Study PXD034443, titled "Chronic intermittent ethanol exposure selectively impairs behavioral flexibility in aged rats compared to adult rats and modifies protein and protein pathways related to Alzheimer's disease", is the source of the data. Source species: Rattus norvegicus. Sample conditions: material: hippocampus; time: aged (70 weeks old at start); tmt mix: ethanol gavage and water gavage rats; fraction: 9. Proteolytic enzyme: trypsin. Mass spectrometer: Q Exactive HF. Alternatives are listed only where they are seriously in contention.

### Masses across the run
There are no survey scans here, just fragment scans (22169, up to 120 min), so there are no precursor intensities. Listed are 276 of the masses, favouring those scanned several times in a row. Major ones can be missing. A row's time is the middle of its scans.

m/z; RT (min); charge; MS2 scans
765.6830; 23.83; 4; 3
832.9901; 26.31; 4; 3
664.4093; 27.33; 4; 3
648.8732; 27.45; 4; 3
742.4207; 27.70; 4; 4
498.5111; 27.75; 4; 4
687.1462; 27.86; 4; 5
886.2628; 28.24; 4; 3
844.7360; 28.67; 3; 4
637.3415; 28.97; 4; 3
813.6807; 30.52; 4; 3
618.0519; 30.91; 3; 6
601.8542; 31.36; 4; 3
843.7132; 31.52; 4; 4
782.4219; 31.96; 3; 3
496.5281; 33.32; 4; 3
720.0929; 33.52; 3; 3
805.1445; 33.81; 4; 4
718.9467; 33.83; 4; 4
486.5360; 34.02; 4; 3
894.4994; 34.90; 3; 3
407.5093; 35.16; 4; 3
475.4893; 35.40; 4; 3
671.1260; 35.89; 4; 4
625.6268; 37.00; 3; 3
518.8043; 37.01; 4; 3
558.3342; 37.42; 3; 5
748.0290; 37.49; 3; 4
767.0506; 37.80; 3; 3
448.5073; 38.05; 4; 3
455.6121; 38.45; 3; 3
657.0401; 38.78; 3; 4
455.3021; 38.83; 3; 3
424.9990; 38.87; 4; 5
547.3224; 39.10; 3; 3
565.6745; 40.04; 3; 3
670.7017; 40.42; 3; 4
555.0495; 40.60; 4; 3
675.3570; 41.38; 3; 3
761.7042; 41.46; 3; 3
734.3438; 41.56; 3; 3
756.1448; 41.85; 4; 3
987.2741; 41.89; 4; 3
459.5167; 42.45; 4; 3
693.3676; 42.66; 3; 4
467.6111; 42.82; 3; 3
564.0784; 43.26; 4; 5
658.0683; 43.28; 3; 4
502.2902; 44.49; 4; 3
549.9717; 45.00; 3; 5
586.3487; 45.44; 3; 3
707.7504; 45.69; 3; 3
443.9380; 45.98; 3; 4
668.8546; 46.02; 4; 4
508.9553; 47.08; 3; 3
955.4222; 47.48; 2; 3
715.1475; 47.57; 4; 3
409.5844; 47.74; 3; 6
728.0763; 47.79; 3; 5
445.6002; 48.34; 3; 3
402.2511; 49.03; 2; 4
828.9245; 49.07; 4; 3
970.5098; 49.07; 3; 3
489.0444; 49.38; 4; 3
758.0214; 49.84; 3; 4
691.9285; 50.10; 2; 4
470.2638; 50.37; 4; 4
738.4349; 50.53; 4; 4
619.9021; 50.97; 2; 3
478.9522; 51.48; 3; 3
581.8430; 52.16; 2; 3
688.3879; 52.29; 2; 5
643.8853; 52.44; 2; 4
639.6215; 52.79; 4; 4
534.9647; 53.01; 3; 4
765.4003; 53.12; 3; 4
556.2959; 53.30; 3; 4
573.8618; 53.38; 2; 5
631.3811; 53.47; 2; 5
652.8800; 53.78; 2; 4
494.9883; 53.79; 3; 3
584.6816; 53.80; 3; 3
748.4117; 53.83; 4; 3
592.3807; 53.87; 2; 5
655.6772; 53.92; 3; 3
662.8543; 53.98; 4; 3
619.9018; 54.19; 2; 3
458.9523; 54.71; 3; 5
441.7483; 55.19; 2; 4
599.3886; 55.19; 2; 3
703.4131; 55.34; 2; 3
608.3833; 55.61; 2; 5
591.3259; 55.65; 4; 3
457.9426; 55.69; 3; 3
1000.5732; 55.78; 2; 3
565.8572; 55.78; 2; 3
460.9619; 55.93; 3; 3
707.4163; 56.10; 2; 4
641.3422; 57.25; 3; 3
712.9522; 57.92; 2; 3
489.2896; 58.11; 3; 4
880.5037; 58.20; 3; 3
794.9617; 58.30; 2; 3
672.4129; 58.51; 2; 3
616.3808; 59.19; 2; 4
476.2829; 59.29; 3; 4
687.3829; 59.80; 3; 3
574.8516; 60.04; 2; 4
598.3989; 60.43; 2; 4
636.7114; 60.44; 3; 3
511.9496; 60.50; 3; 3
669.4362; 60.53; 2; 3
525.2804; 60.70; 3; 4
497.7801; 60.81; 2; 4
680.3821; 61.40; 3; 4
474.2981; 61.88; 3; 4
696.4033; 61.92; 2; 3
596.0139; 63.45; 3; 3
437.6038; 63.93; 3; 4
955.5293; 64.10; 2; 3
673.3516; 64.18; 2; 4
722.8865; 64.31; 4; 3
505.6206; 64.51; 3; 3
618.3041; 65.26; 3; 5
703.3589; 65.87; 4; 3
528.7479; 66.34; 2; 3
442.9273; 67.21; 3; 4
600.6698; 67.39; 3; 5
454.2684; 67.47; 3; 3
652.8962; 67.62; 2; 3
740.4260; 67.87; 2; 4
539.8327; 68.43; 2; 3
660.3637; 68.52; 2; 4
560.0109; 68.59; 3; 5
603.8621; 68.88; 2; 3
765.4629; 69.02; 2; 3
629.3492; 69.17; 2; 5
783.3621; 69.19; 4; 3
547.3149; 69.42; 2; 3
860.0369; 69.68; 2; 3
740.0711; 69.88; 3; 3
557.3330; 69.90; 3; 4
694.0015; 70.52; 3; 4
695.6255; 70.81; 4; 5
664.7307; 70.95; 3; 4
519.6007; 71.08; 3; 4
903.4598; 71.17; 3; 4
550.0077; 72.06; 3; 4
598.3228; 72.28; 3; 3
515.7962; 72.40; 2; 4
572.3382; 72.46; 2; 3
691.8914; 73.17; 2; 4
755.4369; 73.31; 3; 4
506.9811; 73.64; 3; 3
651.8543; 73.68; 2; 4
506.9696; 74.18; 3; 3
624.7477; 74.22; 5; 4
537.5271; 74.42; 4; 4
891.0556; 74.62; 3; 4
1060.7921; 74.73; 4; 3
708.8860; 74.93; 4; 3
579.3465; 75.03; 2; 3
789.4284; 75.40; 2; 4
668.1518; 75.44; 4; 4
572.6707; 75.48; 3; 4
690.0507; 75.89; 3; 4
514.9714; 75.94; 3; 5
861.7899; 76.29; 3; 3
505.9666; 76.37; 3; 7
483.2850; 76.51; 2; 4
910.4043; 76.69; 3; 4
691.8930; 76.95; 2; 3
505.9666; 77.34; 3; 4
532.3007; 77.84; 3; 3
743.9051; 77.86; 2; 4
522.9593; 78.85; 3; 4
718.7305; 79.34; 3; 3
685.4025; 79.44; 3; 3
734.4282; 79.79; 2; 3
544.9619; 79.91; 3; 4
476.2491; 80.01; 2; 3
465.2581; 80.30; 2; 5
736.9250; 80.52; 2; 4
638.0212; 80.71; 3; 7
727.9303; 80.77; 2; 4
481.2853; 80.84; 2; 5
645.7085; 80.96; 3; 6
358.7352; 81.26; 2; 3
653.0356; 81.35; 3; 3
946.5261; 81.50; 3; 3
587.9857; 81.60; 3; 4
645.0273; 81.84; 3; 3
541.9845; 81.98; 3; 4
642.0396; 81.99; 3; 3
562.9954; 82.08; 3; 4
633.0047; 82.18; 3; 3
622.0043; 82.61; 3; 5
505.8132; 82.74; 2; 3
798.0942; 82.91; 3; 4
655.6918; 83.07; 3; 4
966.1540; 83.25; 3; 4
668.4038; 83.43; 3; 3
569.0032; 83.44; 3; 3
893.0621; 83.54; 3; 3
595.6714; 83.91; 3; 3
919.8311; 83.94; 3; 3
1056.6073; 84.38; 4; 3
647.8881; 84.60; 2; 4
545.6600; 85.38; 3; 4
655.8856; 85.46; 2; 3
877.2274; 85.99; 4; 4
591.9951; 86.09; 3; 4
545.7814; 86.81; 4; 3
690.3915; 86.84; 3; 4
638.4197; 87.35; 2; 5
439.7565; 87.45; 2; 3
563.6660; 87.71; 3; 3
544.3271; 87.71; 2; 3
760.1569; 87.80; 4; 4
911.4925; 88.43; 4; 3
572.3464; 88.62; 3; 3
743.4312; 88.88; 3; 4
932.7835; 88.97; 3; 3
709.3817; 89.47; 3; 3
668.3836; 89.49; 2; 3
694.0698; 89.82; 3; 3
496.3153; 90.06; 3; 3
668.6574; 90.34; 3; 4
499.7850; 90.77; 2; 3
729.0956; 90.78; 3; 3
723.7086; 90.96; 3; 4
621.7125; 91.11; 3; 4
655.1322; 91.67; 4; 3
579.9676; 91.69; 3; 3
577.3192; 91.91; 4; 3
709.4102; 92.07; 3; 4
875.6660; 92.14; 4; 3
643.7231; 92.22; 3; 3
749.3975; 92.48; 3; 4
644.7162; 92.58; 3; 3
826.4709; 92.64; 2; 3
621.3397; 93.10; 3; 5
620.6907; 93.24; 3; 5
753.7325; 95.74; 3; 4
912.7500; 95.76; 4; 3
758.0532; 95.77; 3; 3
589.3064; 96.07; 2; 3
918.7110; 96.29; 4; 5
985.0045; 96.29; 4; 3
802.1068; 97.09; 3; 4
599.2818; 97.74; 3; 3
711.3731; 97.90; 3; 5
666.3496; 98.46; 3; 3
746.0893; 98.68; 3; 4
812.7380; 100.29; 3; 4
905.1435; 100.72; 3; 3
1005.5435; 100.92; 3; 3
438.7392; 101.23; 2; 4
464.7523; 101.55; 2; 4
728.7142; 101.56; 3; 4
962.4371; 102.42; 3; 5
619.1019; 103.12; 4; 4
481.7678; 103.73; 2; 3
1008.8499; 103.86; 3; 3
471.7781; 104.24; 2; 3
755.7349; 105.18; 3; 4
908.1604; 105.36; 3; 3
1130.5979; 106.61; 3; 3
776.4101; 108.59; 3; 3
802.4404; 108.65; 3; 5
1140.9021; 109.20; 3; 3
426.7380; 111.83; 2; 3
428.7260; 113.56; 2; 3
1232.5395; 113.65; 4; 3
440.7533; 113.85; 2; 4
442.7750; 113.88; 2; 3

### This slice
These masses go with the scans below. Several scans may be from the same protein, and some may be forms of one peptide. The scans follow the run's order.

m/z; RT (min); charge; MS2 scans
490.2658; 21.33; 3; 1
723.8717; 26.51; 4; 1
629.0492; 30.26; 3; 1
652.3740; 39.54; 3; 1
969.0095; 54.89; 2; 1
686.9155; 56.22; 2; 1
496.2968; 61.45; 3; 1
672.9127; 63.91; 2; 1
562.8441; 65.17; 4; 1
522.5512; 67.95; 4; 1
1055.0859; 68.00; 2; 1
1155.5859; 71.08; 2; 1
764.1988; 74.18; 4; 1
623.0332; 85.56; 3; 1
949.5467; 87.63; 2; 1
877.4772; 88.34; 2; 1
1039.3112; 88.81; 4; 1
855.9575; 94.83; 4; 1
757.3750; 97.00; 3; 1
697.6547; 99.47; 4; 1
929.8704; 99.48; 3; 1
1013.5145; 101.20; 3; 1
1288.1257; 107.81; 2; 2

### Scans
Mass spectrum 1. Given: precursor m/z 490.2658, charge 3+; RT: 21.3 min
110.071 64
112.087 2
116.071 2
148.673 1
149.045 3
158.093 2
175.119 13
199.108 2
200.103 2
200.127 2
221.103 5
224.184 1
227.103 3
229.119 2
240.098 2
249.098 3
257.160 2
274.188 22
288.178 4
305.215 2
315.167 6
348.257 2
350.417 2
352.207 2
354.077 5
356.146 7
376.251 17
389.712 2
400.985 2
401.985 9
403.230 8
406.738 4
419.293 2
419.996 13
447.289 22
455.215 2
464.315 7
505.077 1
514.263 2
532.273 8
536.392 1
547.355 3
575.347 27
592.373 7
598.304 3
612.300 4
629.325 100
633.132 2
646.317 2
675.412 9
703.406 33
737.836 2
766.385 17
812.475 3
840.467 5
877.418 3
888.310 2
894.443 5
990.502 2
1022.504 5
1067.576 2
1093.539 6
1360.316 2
Ions assigned:
- 629.325: y5
- 110.071: immonium H
- 703.406: b4
- 575.347: b3
- 274.188: y2
- 447.289: b2
- 766.385: y6
- 376.251: b1
- 175.119: y1
- 675.412: a4
- 403.230: y3
- 532.273: y4
- 356.146: internal PEE
- 315.167: y5++
- 1093.539: y9
- 840.467: b5
- 1022.504: y8
- 894.443: y7
- 612.300: y5-NH3
- 227.103: internal PE
- 598.304: b8++
- 547.355: a3
- 877.418: y7-NH3
- 812.475: a5
- 305.215: intact tag
- 348.257: a1
- 257.160: y2-NH3
- 200.103: internal AQ
- 199.108: internal PE-CO
- 158.093: y1-NH3
- 419.293: a2
- 112.087: immonium R-NH3
- 514.263: y4-H2O
- 229.119: internal EV
- 455.215: internal PEEV
Proposed sequence: [TMTpro]-AAQQHPEEVR
Certainty: 0.99
Source protein: Dipeptidyl peptidase 3 (Dpp3, O55096)

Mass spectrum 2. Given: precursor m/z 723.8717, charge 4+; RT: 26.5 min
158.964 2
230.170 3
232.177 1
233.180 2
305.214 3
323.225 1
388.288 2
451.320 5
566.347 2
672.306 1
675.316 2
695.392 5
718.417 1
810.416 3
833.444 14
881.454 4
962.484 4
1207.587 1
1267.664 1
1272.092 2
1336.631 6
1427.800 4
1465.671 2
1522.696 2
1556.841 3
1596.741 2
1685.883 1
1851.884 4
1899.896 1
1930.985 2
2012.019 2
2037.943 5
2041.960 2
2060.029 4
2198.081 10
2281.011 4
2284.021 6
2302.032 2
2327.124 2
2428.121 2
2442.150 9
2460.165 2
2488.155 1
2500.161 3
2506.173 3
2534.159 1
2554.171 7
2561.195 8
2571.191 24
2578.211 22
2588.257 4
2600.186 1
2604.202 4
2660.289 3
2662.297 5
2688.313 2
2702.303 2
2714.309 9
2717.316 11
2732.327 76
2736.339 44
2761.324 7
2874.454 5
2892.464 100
Ions assigned:
- 2892.464: precursor
- 833.444: b5
- 2198.081: b16
- 2442.150: b18
- 1336.631: b10
- 451.320: y1
- 695.392: y3
- 881.454: y5
- 1427.800: y8
- 962.484: b6
- 2060.029: y14
- 810.416: y4
- 1556.841: y9
- 305.214: intact tag
- 1465.671: b11
- 2327.124: b17
- 566.347: y2
- 2012.019: b14
- 1930.985: y13
- 1522.696: b12
- 1685.883: y10
- 718.417: b4
- 1207.587: b9
Proposed sequence: [TMTpro]-GRAEDEGSTEEGGK[TMTpro]ADEDK[TMTpro]
Certainty: 0.99
Source protein: Transcription elongation factor A like 5 (Tceal5, M0RDJ7)

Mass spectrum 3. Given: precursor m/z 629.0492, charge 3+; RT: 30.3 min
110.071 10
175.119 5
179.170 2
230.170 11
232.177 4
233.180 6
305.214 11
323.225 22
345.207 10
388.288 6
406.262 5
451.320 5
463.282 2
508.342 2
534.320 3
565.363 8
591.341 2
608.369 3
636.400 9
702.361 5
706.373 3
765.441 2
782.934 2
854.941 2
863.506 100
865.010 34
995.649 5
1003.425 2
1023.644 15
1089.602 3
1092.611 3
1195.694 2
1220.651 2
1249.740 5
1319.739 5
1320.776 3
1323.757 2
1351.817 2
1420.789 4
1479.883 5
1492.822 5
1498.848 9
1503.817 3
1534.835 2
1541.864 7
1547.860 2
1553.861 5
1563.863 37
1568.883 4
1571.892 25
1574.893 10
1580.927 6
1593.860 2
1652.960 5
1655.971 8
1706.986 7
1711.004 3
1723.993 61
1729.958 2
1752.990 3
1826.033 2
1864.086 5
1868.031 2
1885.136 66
Ions assigned:
- 1885.136: precursor
- 305.214: intact tag
- 451.320: y1
- 1479.883: y8
- 406.262: b1
- 534.320: b2
- 508.342: y2
- 1351.817: y7
Proposed sequence: [TMTpro]-TQEPQGK[TMTpro]GK[TMTpro]
Certainty: 0.40
Source protein: RCG59770 (rCG_59770, A6HR56), if the peptide is right

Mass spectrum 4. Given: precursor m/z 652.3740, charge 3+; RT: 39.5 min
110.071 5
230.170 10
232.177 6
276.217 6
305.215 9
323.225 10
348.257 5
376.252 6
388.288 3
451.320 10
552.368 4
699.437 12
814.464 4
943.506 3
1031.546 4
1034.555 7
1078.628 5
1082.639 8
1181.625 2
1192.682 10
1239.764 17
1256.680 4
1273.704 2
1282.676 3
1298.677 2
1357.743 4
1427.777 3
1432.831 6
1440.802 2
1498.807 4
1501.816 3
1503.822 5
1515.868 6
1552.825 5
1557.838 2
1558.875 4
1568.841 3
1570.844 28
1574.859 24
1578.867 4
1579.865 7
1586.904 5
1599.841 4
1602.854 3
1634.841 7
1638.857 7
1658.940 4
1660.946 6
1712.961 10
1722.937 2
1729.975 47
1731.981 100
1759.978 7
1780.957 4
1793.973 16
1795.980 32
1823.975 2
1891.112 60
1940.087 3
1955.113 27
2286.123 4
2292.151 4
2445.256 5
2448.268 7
Ions assigned:
- 1955.113: precursor
- 699.437: y3
- 451.320: y1
- 1192.682: b6-CH4SO
- 305.215: intact tag
- 1579.865: y8
- 376.252: b1
- 1432.831: y7
- 1515.868: y8-CH4SO
- 348.257: a1
- 814.464: y4
- 552.368: y2
- 1256.680: b6
- 943.506: y5
- 1440.802: b8-CH4SO
Proposed sequence: [TMTpro]-AM[Oxidation]GK[TMTpro]EDFTK[TMTpro]
Certainty: 0.90
Source protein: Dihydropyrimidinase-related protein 5 (Dpysl5, Q9JHU0)

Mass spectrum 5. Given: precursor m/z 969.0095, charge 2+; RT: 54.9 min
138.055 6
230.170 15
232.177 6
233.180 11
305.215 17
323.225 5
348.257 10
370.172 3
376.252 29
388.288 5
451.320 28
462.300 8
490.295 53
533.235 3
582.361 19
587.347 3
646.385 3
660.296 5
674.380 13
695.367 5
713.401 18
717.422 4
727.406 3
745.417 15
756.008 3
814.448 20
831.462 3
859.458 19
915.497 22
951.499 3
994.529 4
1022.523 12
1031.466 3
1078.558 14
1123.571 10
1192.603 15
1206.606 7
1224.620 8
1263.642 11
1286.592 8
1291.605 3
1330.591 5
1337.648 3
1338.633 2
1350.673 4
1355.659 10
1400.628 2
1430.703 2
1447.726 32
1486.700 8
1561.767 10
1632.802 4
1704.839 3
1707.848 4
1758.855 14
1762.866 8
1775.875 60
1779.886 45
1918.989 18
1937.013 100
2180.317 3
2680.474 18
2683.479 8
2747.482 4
Ions assigned:
- 1937.013: precursor
- 490.295: b2
- 1447.726: y10
- 376.252: b1
- 451.320: y1
- 915.497: y5
- 814.448: y4
- 582.361: y2
- 859.458: b6
- 713.401: y3
- 305.215: intact tag
- 1192.603: y7
- 745.417: b5
- 1078.558: y6
- 674.380: b4
- 1022.523: b7
- 1263.642: y8
- 348.257: a1
- 1123.571: b8
- 1355.659: b10
- 1561.767: y11
- 1224.620: b9
- 1486.700: b11
- 462.300: a2
- 1206.606: b9-H2O
- 994.529: a7
- 1350.673: y9
- 717.422: a5
- 1337.648: b10-H2O
- 587.347: b3
- 646.385: a4
- 533.235: internal PSANY
- 831.462: a6
- 727.406: b5-H2O
- 370.172: internal NPSA
- 1430.703: y10-NH3
- 1338.633: b10-NH3
Proposed sequence: [TMTpro]-ANPSANYTTMMK[TMTpro]
Certainty: 0.99
Source protein: Sulfotransferase 1 family member D1 (Sult1d1, G3V9R3)

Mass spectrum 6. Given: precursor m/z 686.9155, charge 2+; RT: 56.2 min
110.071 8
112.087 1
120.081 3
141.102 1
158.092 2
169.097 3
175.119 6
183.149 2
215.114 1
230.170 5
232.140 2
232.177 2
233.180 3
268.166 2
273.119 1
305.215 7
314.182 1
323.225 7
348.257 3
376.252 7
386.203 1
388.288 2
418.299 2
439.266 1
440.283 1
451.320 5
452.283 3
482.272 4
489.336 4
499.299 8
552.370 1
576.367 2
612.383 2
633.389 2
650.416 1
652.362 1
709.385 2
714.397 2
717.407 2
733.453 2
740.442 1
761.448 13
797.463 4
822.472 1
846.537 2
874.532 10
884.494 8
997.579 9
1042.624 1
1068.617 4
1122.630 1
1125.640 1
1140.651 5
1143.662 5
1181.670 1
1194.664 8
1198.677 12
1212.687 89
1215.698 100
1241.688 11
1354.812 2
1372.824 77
Ions assigned:
- 1372.824: precursor
- 761.448: b5
- 874.532: b6
- 997.579: y10
- 884.494: y9
- 499.299: y5
- 376.252: b1
- 305.215: intact tag
- 175.119: y1
- 482.272: y5-NH3
- 489.336: b2
- 797.463: y8
- 348.257: a1
- 612.383: y6
- 576.367: b3
- 733.453: a5
- 633.389: b4
- 232.140: y2
- 846.537: a6
- 158.092: y1-NH3
- 1042.624: b8
- 314.182: y3-NH3
- 112.087: immonium R-NH3
- 740.442: y7
- 215.114: y2-NH3
Proposed sequence: [TMTpro]-ALSGQLPAVGR
Certainty: 0.99
Source protein: Autophagy-related protein 13 (Atg13, A0A8I5Y5V4)

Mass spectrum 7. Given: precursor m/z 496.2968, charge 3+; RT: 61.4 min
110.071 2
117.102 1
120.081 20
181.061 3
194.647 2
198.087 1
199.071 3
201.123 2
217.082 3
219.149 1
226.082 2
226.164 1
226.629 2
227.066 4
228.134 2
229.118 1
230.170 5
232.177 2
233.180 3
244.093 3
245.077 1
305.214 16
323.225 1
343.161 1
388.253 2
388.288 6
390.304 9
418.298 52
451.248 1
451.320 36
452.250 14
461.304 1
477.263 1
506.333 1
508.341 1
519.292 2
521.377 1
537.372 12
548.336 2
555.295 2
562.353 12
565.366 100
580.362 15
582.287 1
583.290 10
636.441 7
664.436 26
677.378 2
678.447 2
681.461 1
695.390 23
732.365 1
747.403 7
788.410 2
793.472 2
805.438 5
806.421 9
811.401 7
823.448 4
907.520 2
Ions assigned:
- 565.366: b2
- 418.298: b1
- 451.320: y1
- 664.436: b3
- 695.390: y3
- 120.081: immonium F
- 305.214: intact tag
- 580.362: y2
- 537.372: a2
- 562.353: y2-H2O
- 806.421: y4-NH3
- 390.304: a1
- 636.441: a3
- 805.438: y4-H2O
- 227.066: internal DE-H2O
- 823.448: y4
- 244.093: internal QD
- 217.082: internal DE-CO
- 677.378: y3-H2O
- 228.134: internal VQ
- 907.520: b5
- 245.077: internal DE
- 343.161: internal VQD
- 226.164: y1++
Proposed sequence: [TMTpro]-LFVQDEK[TMTpro]
Certainty: 0.99
Source protein: Dipeptidyl peptidase 3 (Dpp3, O55096)

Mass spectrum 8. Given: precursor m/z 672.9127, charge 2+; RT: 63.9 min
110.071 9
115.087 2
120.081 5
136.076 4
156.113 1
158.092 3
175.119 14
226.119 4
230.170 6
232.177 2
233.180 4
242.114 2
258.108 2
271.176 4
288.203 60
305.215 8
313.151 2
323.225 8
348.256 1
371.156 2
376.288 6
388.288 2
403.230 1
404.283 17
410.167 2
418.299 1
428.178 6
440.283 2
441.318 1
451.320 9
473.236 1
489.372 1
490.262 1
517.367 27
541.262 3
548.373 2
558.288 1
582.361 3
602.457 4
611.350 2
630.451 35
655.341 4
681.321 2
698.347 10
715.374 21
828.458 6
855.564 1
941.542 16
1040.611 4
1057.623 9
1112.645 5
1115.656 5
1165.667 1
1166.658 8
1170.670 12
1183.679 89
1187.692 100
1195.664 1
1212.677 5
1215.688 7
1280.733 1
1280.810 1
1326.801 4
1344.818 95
Ions assigned:
- 1344.818: precursor
- 288.203: y2
- 630.451: b3
- 517.367: b2
- 715.374: y6
- 404.283: b1
- 941.542: y8
- 175.119: y1
- 698.347: y6-NH3
- 1057.623: b7
- 305.215: intact tag
- 376.288: a1
- 428.178: internal PQSD
- 828.458: y7
- 271.176: y2-NH3
- 602.457: a3
- 158.092: y1-NH3
- 541.262: internal PQSDL
- 313.151: internal PQS
- 403.230: y3
- 855.564: b5
- 489.372: a2
- 473.236: y4-NH3
- 490.262: y4
Proposed sequence: [TMTpro]-VLIPQSDLR
Certainty: 0.99
Source protein: Pre-mRNA-processing-splicing factor 8 (Prpf8, G3V6H2)

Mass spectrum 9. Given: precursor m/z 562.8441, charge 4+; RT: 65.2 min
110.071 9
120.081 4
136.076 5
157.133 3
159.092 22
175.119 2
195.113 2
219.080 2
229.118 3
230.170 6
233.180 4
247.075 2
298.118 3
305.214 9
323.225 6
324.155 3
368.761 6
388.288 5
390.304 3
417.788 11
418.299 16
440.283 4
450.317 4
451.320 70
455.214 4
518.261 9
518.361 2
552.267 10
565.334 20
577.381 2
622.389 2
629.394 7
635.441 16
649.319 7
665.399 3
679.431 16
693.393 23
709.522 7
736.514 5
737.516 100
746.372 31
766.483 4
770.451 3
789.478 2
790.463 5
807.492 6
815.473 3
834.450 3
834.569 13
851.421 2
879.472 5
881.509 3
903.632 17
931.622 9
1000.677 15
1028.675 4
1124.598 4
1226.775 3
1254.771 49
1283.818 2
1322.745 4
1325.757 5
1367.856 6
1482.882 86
Ions assigned:
- 737.516: b1
- 1482.882: b8
- 451.320: y1
- 1254.771: b6
- 903.632: a3
- 635.441: y3
- 1000.677: a4
- 834.569: b2
- 417.788: b2++
- 552.267: internal PPELD
- 931.622: b3
- 305.214: intact tag
- 518.261: internal PPPPE
- 709.522: a1
- 649.319: internal PPPELD
- 1367.856: b7
- 455.214: internal PELD
- 1028.675: b4
- 766.483: y4
- 1226.775: a6
- 881.509: y5
- 229.118: internal LD
- 324.155: internal PPE
- 219.080: internal DM-CO
- 195.113: internal PP
- 247.075: internal DM
Proposed sequence: [TMTpro]-K[TMTpro]PPPPELDMAIK[TMTpro]
Certainty: 0.99
Source protein: Similar to human chromosome 1 open reading frame 52 (C2h1orf52, A0A8I6AL75)
Another precursor seems to contribute: [TMTpro]-IM[Oxidation]QWQDIK[TMTpro], 3+, precursor 562.66. Ions: b2 565.334, y3 679.431, b3 693.393, y4 807.492, b4 879.472

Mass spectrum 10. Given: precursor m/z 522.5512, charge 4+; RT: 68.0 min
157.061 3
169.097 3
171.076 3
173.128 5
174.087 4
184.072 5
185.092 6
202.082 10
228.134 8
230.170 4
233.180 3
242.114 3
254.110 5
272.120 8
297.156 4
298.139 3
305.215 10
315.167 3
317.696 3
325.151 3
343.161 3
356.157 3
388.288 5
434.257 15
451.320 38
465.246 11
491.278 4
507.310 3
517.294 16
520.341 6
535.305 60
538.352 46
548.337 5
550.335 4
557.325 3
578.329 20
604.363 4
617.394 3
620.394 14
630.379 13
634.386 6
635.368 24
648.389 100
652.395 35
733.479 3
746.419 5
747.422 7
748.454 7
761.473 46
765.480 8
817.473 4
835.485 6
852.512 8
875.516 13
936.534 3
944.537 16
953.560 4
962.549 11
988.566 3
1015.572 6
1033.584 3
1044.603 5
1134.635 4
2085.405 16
Ions assigned:
- 648.389: b3
- 535.305: b2
- 761.473: b4
- 538.352: y2
- 451.320: y1
- 652.395: y3
- 635.368: y3-NH3
- 944.537: b6-H2O
- 517.294: b2-H2O
- 434.257: b1
- 620.394: a3
- 630.379: b3-H2O
- 875.516: b5
- 962.549: b6
- 305.215: intact tag
- 202.082: internal NS
- 852.512: y5
- 765.480: y4
- 228.134: internal LN
- 748.454: y4-NH3
- 634.386: y3-H2O
- 835.485: y5-NH3
- 1015.572: b7-H2O
- 520.341: y2-H2O
- 184.072: internal NS-H2O
- 953.560: y6
- 174.087: internal NS-CO
- 297.156: internal LNS-H2O
- 1134.635: b8
- 315.167: internal LNS
- 507.310: a2
- 1033.584: b7
- 936.534: y6-NH3
- 317.696: y3-H2O++
- 733.479: a4
Proposed sequence: [TMTpro]-ETLLNSATTSLNSK[TMTpro]
Certainty: 0.99
Source protein: T-complex protein 1 subunit delta (Cct4, Q7TPB1)

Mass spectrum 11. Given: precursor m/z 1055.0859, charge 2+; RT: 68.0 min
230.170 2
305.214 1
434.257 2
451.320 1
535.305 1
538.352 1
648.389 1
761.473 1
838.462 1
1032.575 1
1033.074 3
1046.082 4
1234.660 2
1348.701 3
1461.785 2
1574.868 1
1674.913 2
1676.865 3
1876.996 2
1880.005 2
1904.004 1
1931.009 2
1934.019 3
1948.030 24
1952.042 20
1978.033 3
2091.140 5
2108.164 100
Ions assigned: no ion series assigned
Proposed sequence: none found

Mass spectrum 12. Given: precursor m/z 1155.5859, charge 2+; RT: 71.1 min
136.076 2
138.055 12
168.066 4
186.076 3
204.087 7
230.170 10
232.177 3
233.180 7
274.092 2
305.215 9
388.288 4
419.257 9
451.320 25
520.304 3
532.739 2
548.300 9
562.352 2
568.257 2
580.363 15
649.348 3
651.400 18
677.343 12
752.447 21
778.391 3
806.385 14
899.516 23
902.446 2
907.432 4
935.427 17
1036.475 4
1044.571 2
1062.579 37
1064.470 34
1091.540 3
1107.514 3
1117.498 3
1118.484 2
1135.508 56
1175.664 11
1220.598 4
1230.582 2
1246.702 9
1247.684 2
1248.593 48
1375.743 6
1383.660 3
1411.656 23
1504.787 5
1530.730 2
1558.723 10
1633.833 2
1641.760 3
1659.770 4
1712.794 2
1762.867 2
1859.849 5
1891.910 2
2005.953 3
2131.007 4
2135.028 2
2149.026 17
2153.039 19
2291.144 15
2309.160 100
Ions assigned:
- 1135.508: b7
- 1248.593: b8
- 1062.579: y6
- 1064.470: b6
- 451.320: y1
- 899.516: y5
- 1411.656: b9
- 752.447: y4
- 651.400: y3
- 935.427: b5
- 580.363: y2
- 806.385: b4
- 677.343: b3
- 1175.664: y7
- 1558.723: b10
- 548.300: b2
- 1246.702: y8
- 419.257: b1
- 305.215: intact tag
- 1375.743: y9
- 1504.787: y10
- 1859.849: b13
- 1036.475: a6
- 1659.770: b11
- 907.432: a5
- 1220.598: a8
- 649.348: a3
- 1107.514: a7
- 778.391: a4
- 520.304: a2
- 1383.660: a9
- 1641.760: b11-H2O
- 1117.498: b7-H2O
- 1530.730: a10
- 1633.833: y11
- 1712.794: b12-H2O
- 1044.571: y6-H2O
- 1230.582: b8-H2O
- 136.076: immonium Y
- 1118.484: b7-NH3
- 1891.910: y13
- 1762.867: y12
- 562.352: y2-H2O
Proposed sequence: [TMTpro]-NEEEEEAIYFTAEK[TMTpro]
Certainty: 0.99
Source protein: Stromal interaction molecule 2 (Stim2, A0A8I6A6S4)

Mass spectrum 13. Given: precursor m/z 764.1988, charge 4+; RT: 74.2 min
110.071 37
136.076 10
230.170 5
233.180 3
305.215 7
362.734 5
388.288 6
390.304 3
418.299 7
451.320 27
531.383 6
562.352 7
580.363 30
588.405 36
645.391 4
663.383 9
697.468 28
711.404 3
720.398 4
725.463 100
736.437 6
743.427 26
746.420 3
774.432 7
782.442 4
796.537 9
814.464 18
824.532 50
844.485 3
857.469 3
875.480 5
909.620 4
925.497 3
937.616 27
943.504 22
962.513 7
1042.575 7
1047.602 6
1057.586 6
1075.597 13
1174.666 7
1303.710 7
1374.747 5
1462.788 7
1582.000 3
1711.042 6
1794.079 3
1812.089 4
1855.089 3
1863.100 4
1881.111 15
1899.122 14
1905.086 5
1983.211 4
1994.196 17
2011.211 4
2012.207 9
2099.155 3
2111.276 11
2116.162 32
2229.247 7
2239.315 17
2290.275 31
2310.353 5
Ions assigned:
- 725.463: b4
- 824.532: b5
- 110.071: immonium H
- 588.405: b3
- 580.363: y2
- 697.468: a4
- 451.320: y1
- 937.616: b6
- 743.427: y3
- 943.504: y5
- 814.464: y4
- 1994.196: b13-H2O
- 1881.111: b12-H2O
- 1899.122: b12
- 2111.276: b14
- 136.076: immonium Y
- 2012.207: b13
- 796.537: a5
- 774.432: internal PDK[TMTpro]E
- 1042.575: y6
- 562.352: y2-H2O
- 418.299: b1
- 962.513: internal PDK[TMTpro]ETS
- 305.215: intact tag
- 531.383: b2
- 1711.042: b10
- 875.480: internal PDK[TMTpro]ET
- 1905.086: y11
- 1812.089: b11
- 645.391: internal PDK[TMTpro]
- 909.620: a6
- 2099.155: y13-H2O
- 1582.000: b9
- 1794.079: b11-H2O
- 925.497: y5-H2O
- 390.304: a1
Proposed sequence: [TMTpro]-IIGHVLPDK[TMTpro]ETSLVEAYEK[TMTpro]
Certainty: 0.99
Source protein: Dihydropyrimidinase-related protein 5 (Dpysl5, Q9JHU0)

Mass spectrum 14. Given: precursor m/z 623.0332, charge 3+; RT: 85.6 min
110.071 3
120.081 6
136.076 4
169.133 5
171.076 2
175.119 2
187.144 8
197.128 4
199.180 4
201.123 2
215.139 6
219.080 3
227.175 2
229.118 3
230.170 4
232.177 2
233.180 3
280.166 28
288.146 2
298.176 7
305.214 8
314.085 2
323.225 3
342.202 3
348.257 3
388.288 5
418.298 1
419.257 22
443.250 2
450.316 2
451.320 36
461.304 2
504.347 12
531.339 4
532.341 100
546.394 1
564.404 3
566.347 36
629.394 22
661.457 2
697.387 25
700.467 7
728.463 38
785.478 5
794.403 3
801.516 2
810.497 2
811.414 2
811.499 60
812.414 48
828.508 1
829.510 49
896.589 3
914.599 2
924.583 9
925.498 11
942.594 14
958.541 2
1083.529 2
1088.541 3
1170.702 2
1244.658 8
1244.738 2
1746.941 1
Ions assigned:
- 532.341: b2
- 811.499: b5-H2O
- 829.510: b5
- 812.414: y4
- 728.463: b4
- 566.347: y2
- 451.320: y1
- 280.166: internal PVT-H2O
- 697.387: y3
- 419.257: b1
- 629.394: b3
- 942.594: b6
- 504.347: a2
- 925.498: y5
- 924.583: b6-H2O
- 187.144: internal TL-CO
- 305.214: intact tag
- 700.467: a4
- 298.176: internal PVT
- 215.139: internal TL
- 169.133: internal PV-CO
- 199.180: internal LI-CO
- 197.128: internal PV
- 794.403: y4-H2O
- 229.118: internal ID
- 342.202: internal LID
- 201.123: internal VT
- 801.516: a5
- 443.250: internal TLID
- 914.599: a6
- 1170.702: b8
- 227.175: internal LI
Proposed sequence: [TMTpro]-NIPVTLIDMDK[TMTpro]
Certainty: 0.99
Source protein: Ganglioside-induced differentiation-associated-protein 2 (Gdap2, Q66H63)

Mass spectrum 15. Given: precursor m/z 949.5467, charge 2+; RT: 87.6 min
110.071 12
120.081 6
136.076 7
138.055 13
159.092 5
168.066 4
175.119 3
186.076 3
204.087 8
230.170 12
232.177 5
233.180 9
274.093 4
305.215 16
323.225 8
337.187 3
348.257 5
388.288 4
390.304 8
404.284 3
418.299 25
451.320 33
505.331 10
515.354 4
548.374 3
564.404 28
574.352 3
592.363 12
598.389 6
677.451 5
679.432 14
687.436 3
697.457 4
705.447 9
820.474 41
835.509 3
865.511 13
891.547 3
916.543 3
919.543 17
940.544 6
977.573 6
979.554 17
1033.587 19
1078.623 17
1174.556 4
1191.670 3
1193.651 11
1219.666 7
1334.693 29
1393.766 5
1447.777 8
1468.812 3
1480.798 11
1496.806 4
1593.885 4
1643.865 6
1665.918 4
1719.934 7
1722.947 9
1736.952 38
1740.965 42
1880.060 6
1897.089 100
Ions assigned:
- 820.474: b5
- 451.320: y1
- 1334.693: b9
- 564.404: y2
- 418.299: b1
- 1033.587: b7
- 979.554: y5
- 919.543: b6
- 1078.623: y6
- 305.215: intact tag
- 679.432: y3
- 865.511: y4
- 592.363: b3
- 1480.798: y10
- 1193.651: y7
- 505.331: b2
- 705.447: b4
- 390.304: a1
- 1447.777: b10
- 1219.666: b8
- 940.544: precursor-H2O++
- 1393.766: y9
- 159.092: immonium W
- 677.451: a4
- 1191.670: a8
- 687.436: b4-H2O
- 891.547: a6
- 574.352: b3-H2O
Proposed sequence: [TMTpro]-LSSIDVNWDLK[TMTpro]
Certainty: 0.99
Source protein: F-box protein 42 (Fbxo42, D4AE47)

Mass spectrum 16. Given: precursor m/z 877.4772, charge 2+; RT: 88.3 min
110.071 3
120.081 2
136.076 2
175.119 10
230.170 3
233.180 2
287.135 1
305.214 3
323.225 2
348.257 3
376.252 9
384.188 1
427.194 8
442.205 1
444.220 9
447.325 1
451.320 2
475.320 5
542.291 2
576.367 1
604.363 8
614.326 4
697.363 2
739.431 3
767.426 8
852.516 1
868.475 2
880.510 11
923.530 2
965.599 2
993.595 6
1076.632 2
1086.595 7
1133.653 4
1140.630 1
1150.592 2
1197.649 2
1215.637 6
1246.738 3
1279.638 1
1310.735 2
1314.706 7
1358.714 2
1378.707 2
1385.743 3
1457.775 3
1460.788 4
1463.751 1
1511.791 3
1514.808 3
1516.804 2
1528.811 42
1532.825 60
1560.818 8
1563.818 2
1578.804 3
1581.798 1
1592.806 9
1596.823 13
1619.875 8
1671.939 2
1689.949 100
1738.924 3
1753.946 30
Ions assigned:
- 1753.946: precursor
- 880.510: b5
- 175.119: y1
- 444.220: y4
- 376.252: b1
- 767.426: b4
- 604.363: b3
- 427.194: y4-NH3
- 1086.595: y10-CH4SO
- 1314.706: y12-CH4SO
- 993.595: b6
- 1215.637: y11-CH4SO
- 475.320: b2
- 614.326: y6
- 1133.653: b8-CH4SO
- 305.214: intact tag
- 348.257: a1
- 739.431: a4
- 1246.738: b9-CH4SO
- 697.363: y7-CH4SO
- 1197.649: b8
- 1076.632: b7-CH4SO
- 923.530: y9-CH4SO
- 1150.592: y10
- 868.475: precursor-H2O++
- 1310.735: b9
- 1378.707: y12
- 965.599: a6
- 136.076: immonium Y
- 852.516: a5
- 1140.630: b7
- 447.325: a2
- 1279.638: y11
- 576.367: a3
Proposed sequence: [TMTpro]-AVEYLLM[Oxidation]GIPGDR
Certainty: 0.99
Source protein: UV excision repair protein RAD23 homolog B (Rad23b, Q4KMA2)

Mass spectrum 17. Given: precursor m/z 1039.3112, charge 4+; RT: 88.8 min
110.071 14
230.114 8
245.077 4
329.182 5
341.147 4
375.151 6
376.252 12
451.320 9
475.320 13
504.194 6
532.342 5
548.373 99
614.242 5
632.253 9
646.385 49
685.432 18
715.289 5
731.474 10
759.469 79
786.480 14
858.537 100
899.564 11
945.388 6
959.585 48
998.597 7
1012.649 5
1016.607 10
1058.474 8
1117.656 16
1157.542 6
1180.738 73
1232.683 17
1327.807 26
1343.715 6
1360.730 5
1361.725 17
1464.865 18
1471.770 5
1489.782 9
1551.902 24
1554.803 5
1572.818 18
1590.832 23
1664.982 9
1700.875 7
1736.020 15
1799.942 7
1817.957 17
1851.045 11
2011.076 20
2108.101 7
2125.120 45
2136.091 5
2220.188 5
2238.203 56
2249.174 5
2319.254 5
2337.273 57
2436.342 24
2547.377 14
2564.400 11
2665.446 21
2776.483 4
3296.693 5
Ions assigned:
- 858.537: b6
- 548.373: y2
- 759.469: b5
- 1180.738: y8
- 2337.273: y18
- 2238.203: y17
- 646.385: b4
- 959.585: b7
- 2125.120: y16
- 1327.807: y9
- 2436.342: y19
- 1551.902: y11
- 1590.832: b13
- 2665.446: y21
- 2011.076: y15
- 685.432: y3
- 1464.865: y10
- 1572.818: b13-H2O
- 1232.683: b10
- 1361.725: b11
- 1817.957: b15
- 1117.656: b9
- 1736.020: y13
- 786.480: y4
- 110.071: immonium H
- 2547.377: y20-NH3
- 475.320: b2
- 376.252: b1
- 899.564: y5
- 1851.045: y14
- 2564.400: y20
- 731.474: a5
- 1016.607: b8
- 1489.782: b12
- 1664.982: y12
- 451.320: y1
- 230.114: internal QT
- 2108.101: y16-NH3
- 998.597: b8-H2O
- 1799.942: b15-H2O
- 1700.875: b14-H2O
- 1343.715: b11-H2O
- 375.151: internal TGTD
- 2319.254: y18-H2O
- 1471.770: b12-H2O
- 1012.649: y6
- 2220.188: y17-H2O
- 532.342: b3
- 3296.693: y27
- 329.182: internal TQV
- 245.077: internal DE
- 2776.483: y22-NH3
Proposed sequence: [TMTpro]-AVGNIVTGTDEQTQVVLNC[Carbamidomethyl]DALSHFPALLTHPK[TMTpro]
Certainty: 0.99
Source protein: Karyopherin subunit alpha 4 (Kpna4, F7FQB8)

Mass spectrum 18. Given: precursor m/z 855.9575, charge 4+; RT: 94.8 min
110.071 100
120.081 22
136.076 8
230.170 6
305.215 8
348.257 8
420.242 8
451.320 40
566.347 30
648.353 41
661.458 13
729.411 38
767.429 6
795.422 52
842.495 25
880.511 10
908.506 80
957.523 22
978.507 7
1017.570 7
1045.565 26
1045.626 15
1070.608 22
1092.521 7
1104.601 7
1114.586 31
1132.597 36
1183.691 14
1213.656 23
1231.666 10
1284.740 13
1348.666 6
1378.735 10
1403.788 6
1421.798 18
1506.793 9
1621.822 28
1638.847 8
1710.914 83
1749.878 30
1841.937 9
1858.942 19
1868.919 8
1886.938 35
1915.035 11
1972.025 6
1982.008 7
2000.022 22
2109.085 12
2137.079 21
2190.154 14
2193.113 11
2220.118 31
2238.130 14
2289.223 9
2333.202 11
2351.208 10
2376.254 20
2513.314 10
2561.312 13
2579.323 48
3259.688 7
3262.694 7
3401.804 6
Ions assigned:
- 110.071: immonium H
- 1710.914: precursor++
- 908.506: b5
- 795.422: b4
- 2579.323: b19
- 648.353: b3
- 451.320: y1
- 729.411: y3
- 1132.597: b7
- 1886.938: b13
- 2220.118: b16-H2O
- 1114.586: b7-H2O
- 1749.878: b12
- 566.347: y2
- 1621.822: b11
- 1045.565: b6
- 842.495: y4
- 1213.656: b8-H2O
- 2000.022: b14
- 957.523: y5
- 1070.608: y6
- 120.081: immonium F
- 2137.079: b15
- 2376.254: y17
- 1858.942: a13
- 1421.798: y9
- 2190.154: y15
- 2238.130: b16
- 1183.691: y7
- 2561.312: b19-H2O
- 1284.740: y8
- 2109.085: a15
- 1915.035: y13
- 2333.202: b17-H2O
- 1231.666: b8
- 1378.735: b9
- 2351.208: b17
- 880.511: a5
- 2513.314: y18
- 1506.793: b10
- 2289.223: y16
- 136.076: immonium Y
- 420.242: b1
- 1868.919: b13-H2O
- 305.215: intact tag
- 1017.570: a6
- 1104.601: a7
- 1982.008: b14-H2O
- 1972.025: a14
- 767.429: a4
- 1403.788: y9-H2O
Proposed sequence: [TMTpro]-DLDFLHSVFQDQHLHTLLDLYDK[TMTpro]
Certainty: 0.99
Source protein: Peripheral plasma membrane protein CASK (Cask, Q62915)

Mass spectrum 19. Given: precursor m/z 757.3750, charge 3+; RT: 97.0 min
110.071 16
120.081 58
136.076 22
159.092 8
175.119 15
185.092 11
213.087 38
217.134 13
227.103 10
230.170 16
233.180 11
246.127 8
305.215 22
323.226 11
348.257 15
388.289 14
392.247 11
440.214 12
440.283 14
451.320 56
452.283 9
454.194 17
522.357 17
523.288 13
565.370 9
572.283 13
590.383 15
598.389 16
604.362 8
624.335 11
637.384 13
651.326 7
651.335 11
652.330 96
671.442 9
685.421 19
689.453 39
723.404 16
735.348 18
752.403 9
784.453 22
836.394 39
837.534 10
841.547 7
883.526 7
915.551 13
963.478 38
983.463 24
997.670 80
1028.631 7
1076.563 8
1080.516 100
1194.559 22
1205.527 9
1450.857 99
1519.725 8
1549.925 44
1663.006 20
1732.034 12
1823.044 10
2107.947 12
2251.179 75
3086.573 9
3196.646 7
Ions assigned:
- 1080.516: y8
- 652.330: b3
- 120.081: immonium F
- 836.394: y6
- 963.478: b6
- 983.463: y7
- 136.076: immonium Y
- 305.215: intact tag
- 1194.559: y9
- 735.348: y5
- 175.119: y1
- 572.283: y4
- 523.288: b2
- 440.214: internal PDLN
- 624.335: a3
- 392.247: b1
- 1519.725: y12
- 1076.563: b7
Proposed sequence: [TMTpro]-SMEVPDLNPFTYYSFR
Certainty: 0.99
Source protein: Sidekick cell adhesion molecule 2 (Sdk2, A0A0G2K999)

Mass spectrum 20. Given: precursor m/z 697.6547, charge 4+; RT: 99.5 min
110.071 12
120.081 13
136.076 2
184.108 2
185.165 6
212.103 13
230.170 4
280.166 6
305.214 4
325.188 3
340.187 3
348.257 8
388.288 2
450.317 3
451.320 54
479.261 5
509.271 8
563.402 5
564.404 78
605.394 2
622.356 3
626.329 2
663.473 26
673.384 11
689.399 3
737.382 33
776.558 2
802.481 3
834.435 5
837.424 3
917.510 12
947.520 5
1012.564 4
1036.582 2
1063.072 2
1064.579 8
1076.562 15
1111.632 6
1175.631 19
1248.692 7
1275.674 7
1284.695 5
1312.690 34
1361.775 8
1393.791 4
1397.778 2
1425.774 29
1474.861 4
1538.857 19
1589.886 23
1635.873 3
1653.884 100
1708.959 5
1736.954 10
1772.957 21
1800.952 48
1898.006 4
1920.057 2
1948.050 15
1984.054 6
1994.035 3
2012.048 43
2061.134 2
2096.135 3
Ions assigned:
- 1653.884: b12
- 564.404: y2
- 451.320: y1
- 1800.952: b13
- 2012.048: b15
- 1312.690: b9
- 737.382: b4
- 1425.774: b10
- 663.473: y3
- 1589.886: b12-CH4SO
- 1772.957: a13
- 1538.857: b11
- 1175.631: b8
- 1948.050: b15-CH4SO
- 1076.562: b7
- 120.081: immonium F
- 212.103: internal PN
- 110.071: immonium H
- 673.384: b4-CH4SO
- 1736.954: b13-CH4SO
- 1361.775: b10-CH4SO
- 509.271: b2
- 1248.692: b9-CH4SO
- 1111.632: b8-CH4SO
- 1984.054: a15
- 1284.695: a9
- 479.261: internal LEVH
- 834.435: b5
- 947.520: b6
- 1898.006: b14
- 1012.564: b7-CH4SO
- 305.214: intact tag
- 1474.861: b11-CH4SO
- 1994.035: b15-H2O
- 325.188: internal PNI
- 340.187: internal PLE
- 622.356: b3
- 689.399: internal PLEVHL
- 1635.873: b12-H2O
- 2061.134: b16-CH4SO
- 776.558: y4
- 1063.072: b16++
- 1397.778: a10
- 184.108: internal PN-CO
Proposed sequence: [TMTpro]-GM[Oxidation]LDPLEVHLLDFPNIVIK[TMTpro]
Certainty: 0.99
Source protein: Pre-mRNA-processing-splicing factor 8 (Prpf8, G3V6H2)

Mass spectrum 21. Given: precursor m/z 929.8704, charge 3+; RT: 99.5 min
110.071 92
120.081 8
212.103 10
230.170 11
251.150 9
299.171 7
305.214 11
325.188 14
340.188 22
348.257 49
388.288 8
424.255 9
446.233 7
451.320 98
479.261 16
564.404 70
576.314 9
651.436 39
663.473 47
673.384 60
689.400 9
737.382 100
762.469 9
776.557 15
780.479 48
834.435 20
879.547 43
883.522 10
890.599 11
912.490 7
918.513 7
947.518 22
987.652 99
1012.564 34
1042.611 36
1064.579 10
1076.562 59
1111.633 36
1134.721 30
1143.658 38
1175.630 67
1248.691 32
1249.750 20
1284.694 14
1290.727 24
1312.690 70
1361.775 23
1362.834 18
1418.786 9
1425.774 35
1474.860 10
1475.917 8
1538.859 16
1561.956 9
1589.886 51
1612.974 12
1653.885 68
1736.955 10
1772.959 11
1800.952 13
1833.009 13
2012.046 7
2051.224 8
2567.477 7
The same neutral mass as scan 20, at another charge and at about the same time. Shared peaks include scan 20's b11, b12, b13, b15, y1, y2, y3 and y4.
Ions assigned:
- 737.382: b4
- 987.652: y6
- 451.320: y1
- 110.071: immonium H
- 1312.690: b9
- 564.404: y2
- 1653.885: b12
- 1175.630: b8
- 673.384: b4-CH4SO
- 1076.562: b7
- 1589.886: b12-CH4SO
- 663.473: y3
- 1111.633: b8-CH4SO
- 1425.774: b10
- 1012.564: b7-CH4SO
- 1248.691: b9-CH4SO
- 1134.721: y7
- 1361.775: b10-CH4SO
- 340.188: internal PLE
- 947.518: b6
- 834.435: b5
- 1249.750: y8
- 1362.834: y9
- 479.261: internal LEVH
- 1538.859: b11
- 776.557: y4
- 1284.694: a9
- 325.188: internal PNI
- 1800.952: b13
- 1612.974: y11
- 890.599: y5
- 1772.959: a13
- 305.214: intact tag
- 883.522: b6-CH4SO
- 1736.955: b13-CH4SO
- 212.103: internal PN
- 1474.860: b11-CH4SO
- 689.400: internal PLEVHL
- 251.150: internal HL
- 576.314: internal PLEVH
- 424.255: internal PNIV
- 2051.224: y15
- 1475.917: y10
- 120.081: immonium F
- 2012.046: b15
Proposed sequence: [TMTpro]-GM[Oxidation]LDPLEVHLLDFPNIVIK[TMTpro]
Certainty: 0.99
Source protein: Pre-mRNA-processing-splicing factor 8 (Prpf8, G3V6H2)

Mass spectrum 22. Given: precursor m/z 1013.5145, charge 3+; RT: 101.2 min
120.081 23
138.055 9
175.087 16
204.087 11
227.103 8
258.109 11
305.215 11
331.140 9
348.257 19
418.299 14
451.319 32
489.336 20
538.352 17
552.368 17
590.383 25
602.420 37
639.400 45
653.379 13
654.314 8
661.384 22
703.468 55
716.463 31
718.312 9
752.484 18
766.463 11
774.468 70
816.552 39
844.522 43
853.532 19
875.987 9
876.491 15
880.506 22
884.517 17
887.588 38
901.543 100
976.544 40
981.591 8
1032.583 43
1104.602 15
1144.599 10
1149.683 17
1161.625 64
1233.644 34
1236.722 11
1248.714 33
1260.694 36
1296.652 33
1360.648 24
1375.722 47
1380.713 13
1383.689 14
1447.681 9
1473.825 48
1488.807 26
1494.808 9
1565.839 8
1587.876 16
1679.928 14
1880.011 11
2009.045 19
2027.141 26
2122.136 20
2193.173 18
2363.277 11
Ions assigned:
- 703.468: b4
- 816.552: b5
- 887.588: b6
- 1296.652: y11-CH4SO
- 590.383: b3
- 1360.648: y11
- 120.081: immonium F
- 1149.683: b8
- 1383.689: y12-CH4SO
- 1236.722: b9
- 305.215: intact tag
- 718.312: y5
- 1447.681: y12
- 654.314: y5-CH4SO
Proposed sequence: [TMTpro]-TLALLAFDSPEESPFGDLLHMM[Oxidation]QR
Certainty: 0.55
Other possibilities: [TMTpro]-TLALLAFDSPEESPFGDLLHM[Oxidation]MQR (prob. 0.35)
Source protein: BWK-1 (Gid8, A0A8I6AEK9)

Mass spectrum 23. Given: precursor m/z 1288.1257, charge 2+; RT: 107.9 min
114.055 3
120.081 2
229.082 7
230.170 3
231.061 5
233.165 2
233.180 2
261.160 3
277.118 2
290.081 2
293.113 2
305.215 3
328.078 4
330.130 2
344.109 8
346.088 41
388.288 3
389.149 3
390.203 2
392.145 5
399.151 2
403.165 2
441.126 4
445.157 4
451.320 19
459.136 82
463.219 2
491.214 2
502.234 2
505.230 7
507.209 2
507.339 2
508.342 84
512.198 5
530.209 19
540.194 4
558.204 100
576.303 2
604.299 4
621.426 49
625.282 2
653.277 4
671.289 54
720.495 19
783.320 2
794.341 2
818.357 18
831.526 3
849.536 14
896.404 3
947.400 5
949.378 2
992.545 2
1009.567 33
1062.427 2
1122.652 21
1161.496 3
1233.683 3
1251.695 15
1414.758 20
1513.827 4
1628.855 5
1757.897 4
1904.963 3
Ions assigned:
- 558.204: b5
- 508.342: y2
- 459.136: b4
- 671.289: b6
- 621.426: y3
- 346.088: internal DDD
- 1009.567: y6
- 1122.652: y7
- 1414.758: y9
- 720.495: y4
- 530.209: a5
- 451.320: y1
- 818.357: b7
- 1251.695: y8
- 849.536: y5
- 344.109: b3
- 505.230: internal LFED
- 229.082: b2
- 231.061: internal DD
- 1628.855: y11
- 392.145: internal FED
- 947.400: b8
- 653.277: b6-H2O
- 441.126: b4-H2O
- 540.194: b5-H2O
- 1757.897: y12
- 1513.827: y10
- 445.157: internal DDDV
- 114.055: b1
- 1161.496: b10
- 305.215: intact tag
- 389.149: internal C[Carbamidomethyl]EV
- 261.160: internal LF
- 1233.683: y8-H2O
- 1904.963: y13
- 831.526: y5-H2O
- 1062.427: b9
- 491.214: internal FEDV
- 293.113: internal YE
- 403.165: internal ELC[Carbamidomethyl]
- 120.081: immonium F
- 233.165: internal LF-CO
- 290.081: internal C[Carbamidomethyl]E
- 277.118: internal FE
- 502.234: internal LC[Carbamidomethyl]EV
- 390.203: internal LFE
- 507.209: internal EDVY
- 992.545: y6-NH3
- 330.130: internal DDV
Proposed sequence: [Acetyl]-ADDDVLFEDVYELC[Carbamidomethyl]EVIGK[TMTpro]
Certainty: 0.99
Source protein: Peripheral plasma membrane protein CASK (Cask, Q62915)

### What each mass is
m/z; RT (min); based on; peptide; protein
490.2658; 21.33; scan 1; [TMTpro]-AAQQHPEEVR; Dpp3
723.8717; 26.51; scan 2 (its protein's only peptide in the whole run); [TMTpro]-GRAEDEGSTEEGGK[TMTpro]ADEDK[TMTpro]; Tceal5 (rests on one peptide)
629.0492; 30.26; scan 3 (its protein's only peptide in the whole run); [TMTpro]-TQEPQGK[TMTpro]GK[TMTpro] (only a guess); RCG59770 (A6HR56), if the peptide is right (rests on one peptide)
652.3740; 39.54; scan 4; [TMTpro]-AM[Oxidation]GK[TMTpro]EDFTK[TMTpro]; Dpysl5
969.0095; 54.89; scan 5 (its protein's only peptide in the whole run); [TMTpro]-ANPSANYTTMMK[TMTpro]; Sult1d1 (rests on one peptide)
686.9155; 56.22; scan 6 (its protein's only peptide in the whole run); [TMTpro]-ALSGQLPAVGR; Atg13 (rests on one peptide)
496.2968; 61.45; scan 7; [TMTpro]-LFVQDEK[TMTpro]; Dpp3
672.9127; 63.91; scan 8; [TMTpro]-VLIPQSDLR; Prpf8
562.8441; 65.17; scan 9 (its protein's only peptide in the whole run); [TMTpro]-K[TMTpro]PPPPELDMAIK[TMTpro]; C2h1orf52 (rests on one peptide)
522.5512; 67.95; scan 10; [TMTpro]-ETLLNSATTSLNSK[TMTpro]; Cct4
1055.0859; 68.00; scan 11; not assigned; -
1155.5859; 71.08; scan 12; [TMTpro]-NEEEEEAIYFTAEK[TMTpro]; Stim2
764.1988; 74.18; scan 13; [TMTpro]-IIGHVLPDK[TMTpro]ETSLVEAYEK[TMTpro]; Dpysl5
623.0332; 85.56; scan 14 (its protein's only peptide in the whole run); [TMTpro]-NIPVTLIDMDK[TMTpro]; Gdap2 (rests on one peptide)
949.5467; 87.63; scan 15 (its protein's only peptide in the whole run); [TMTpro]-LSSIDVNWDLK[TMTpro]; Fbxo42 (rests on one peptide)
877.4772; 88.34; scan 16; [TMTpro]-AVEYLLM[Oxidation]GIPGDR; Rad23b
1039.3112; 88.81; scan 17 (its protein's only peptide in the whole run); [TMTpro]-AVGNIVTGTDEQTQVVLNC[Carbamidomethyl]DALSHFPALLTHPK[TMTpro]; Kpna4 (rests on one peptide)
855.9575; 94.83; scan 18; [TMTpro]-DLDFLHSVFQDQHLHTLLDLYDK[TMTpro]; Cask
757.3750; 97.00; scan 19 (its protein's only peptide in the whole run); [TMTpro]-SMEVPDLNPFTYYSFR; Sdk2 (rests on one peptide)
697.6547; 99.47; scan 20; [TMTpro]-GM[Oxidation]LDPLEVHLLDFPNIVIK[TMTpro]; Prpf8
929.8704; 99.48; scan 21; [TMTpro]-GM[Oxidation]LDPLEVHLLDFPNIVIK[TMTpro]; Prpf8
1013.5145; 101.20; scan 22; [TMTpro]-TLALLAFDSPEESPFGDLLHMM[Oxidation]QR (site uncertain); Gid8
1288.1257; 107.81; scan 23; [Acetyl]-ADDDVLFEDVYELC[Carbamidomethyl]EVIGK[TMTpro]; Cask

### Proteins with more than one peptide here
- Scans 1 and 7: 2 peptides of Dipeptidyl peptidase 3 (Dpp3, O55096). These scans cover residues 132-141 and 460-466 of its 738 residues.
- Scans 4 and 13: 2 peptides of Dihydropyrimidinase-related protein 5 (Dpysl5, Q9JHU0). These scans cover residues 97-115 and 335-343 of its 564 residues.
- Scans 8, 20 and 21: 2 peptides of Pre-mRNA-processing-splicing factor 8 (Prpf8, G3V6H2). These scans cover residues 1333-1341 and 1867-1885 of its 2335 residues.
- Scans 18 and 23: 2 peptides of Peripheral plasma membrane protein CASK (Cask, Q62915). These scans cover residues 2-20 and 367-389 of its 909 residues.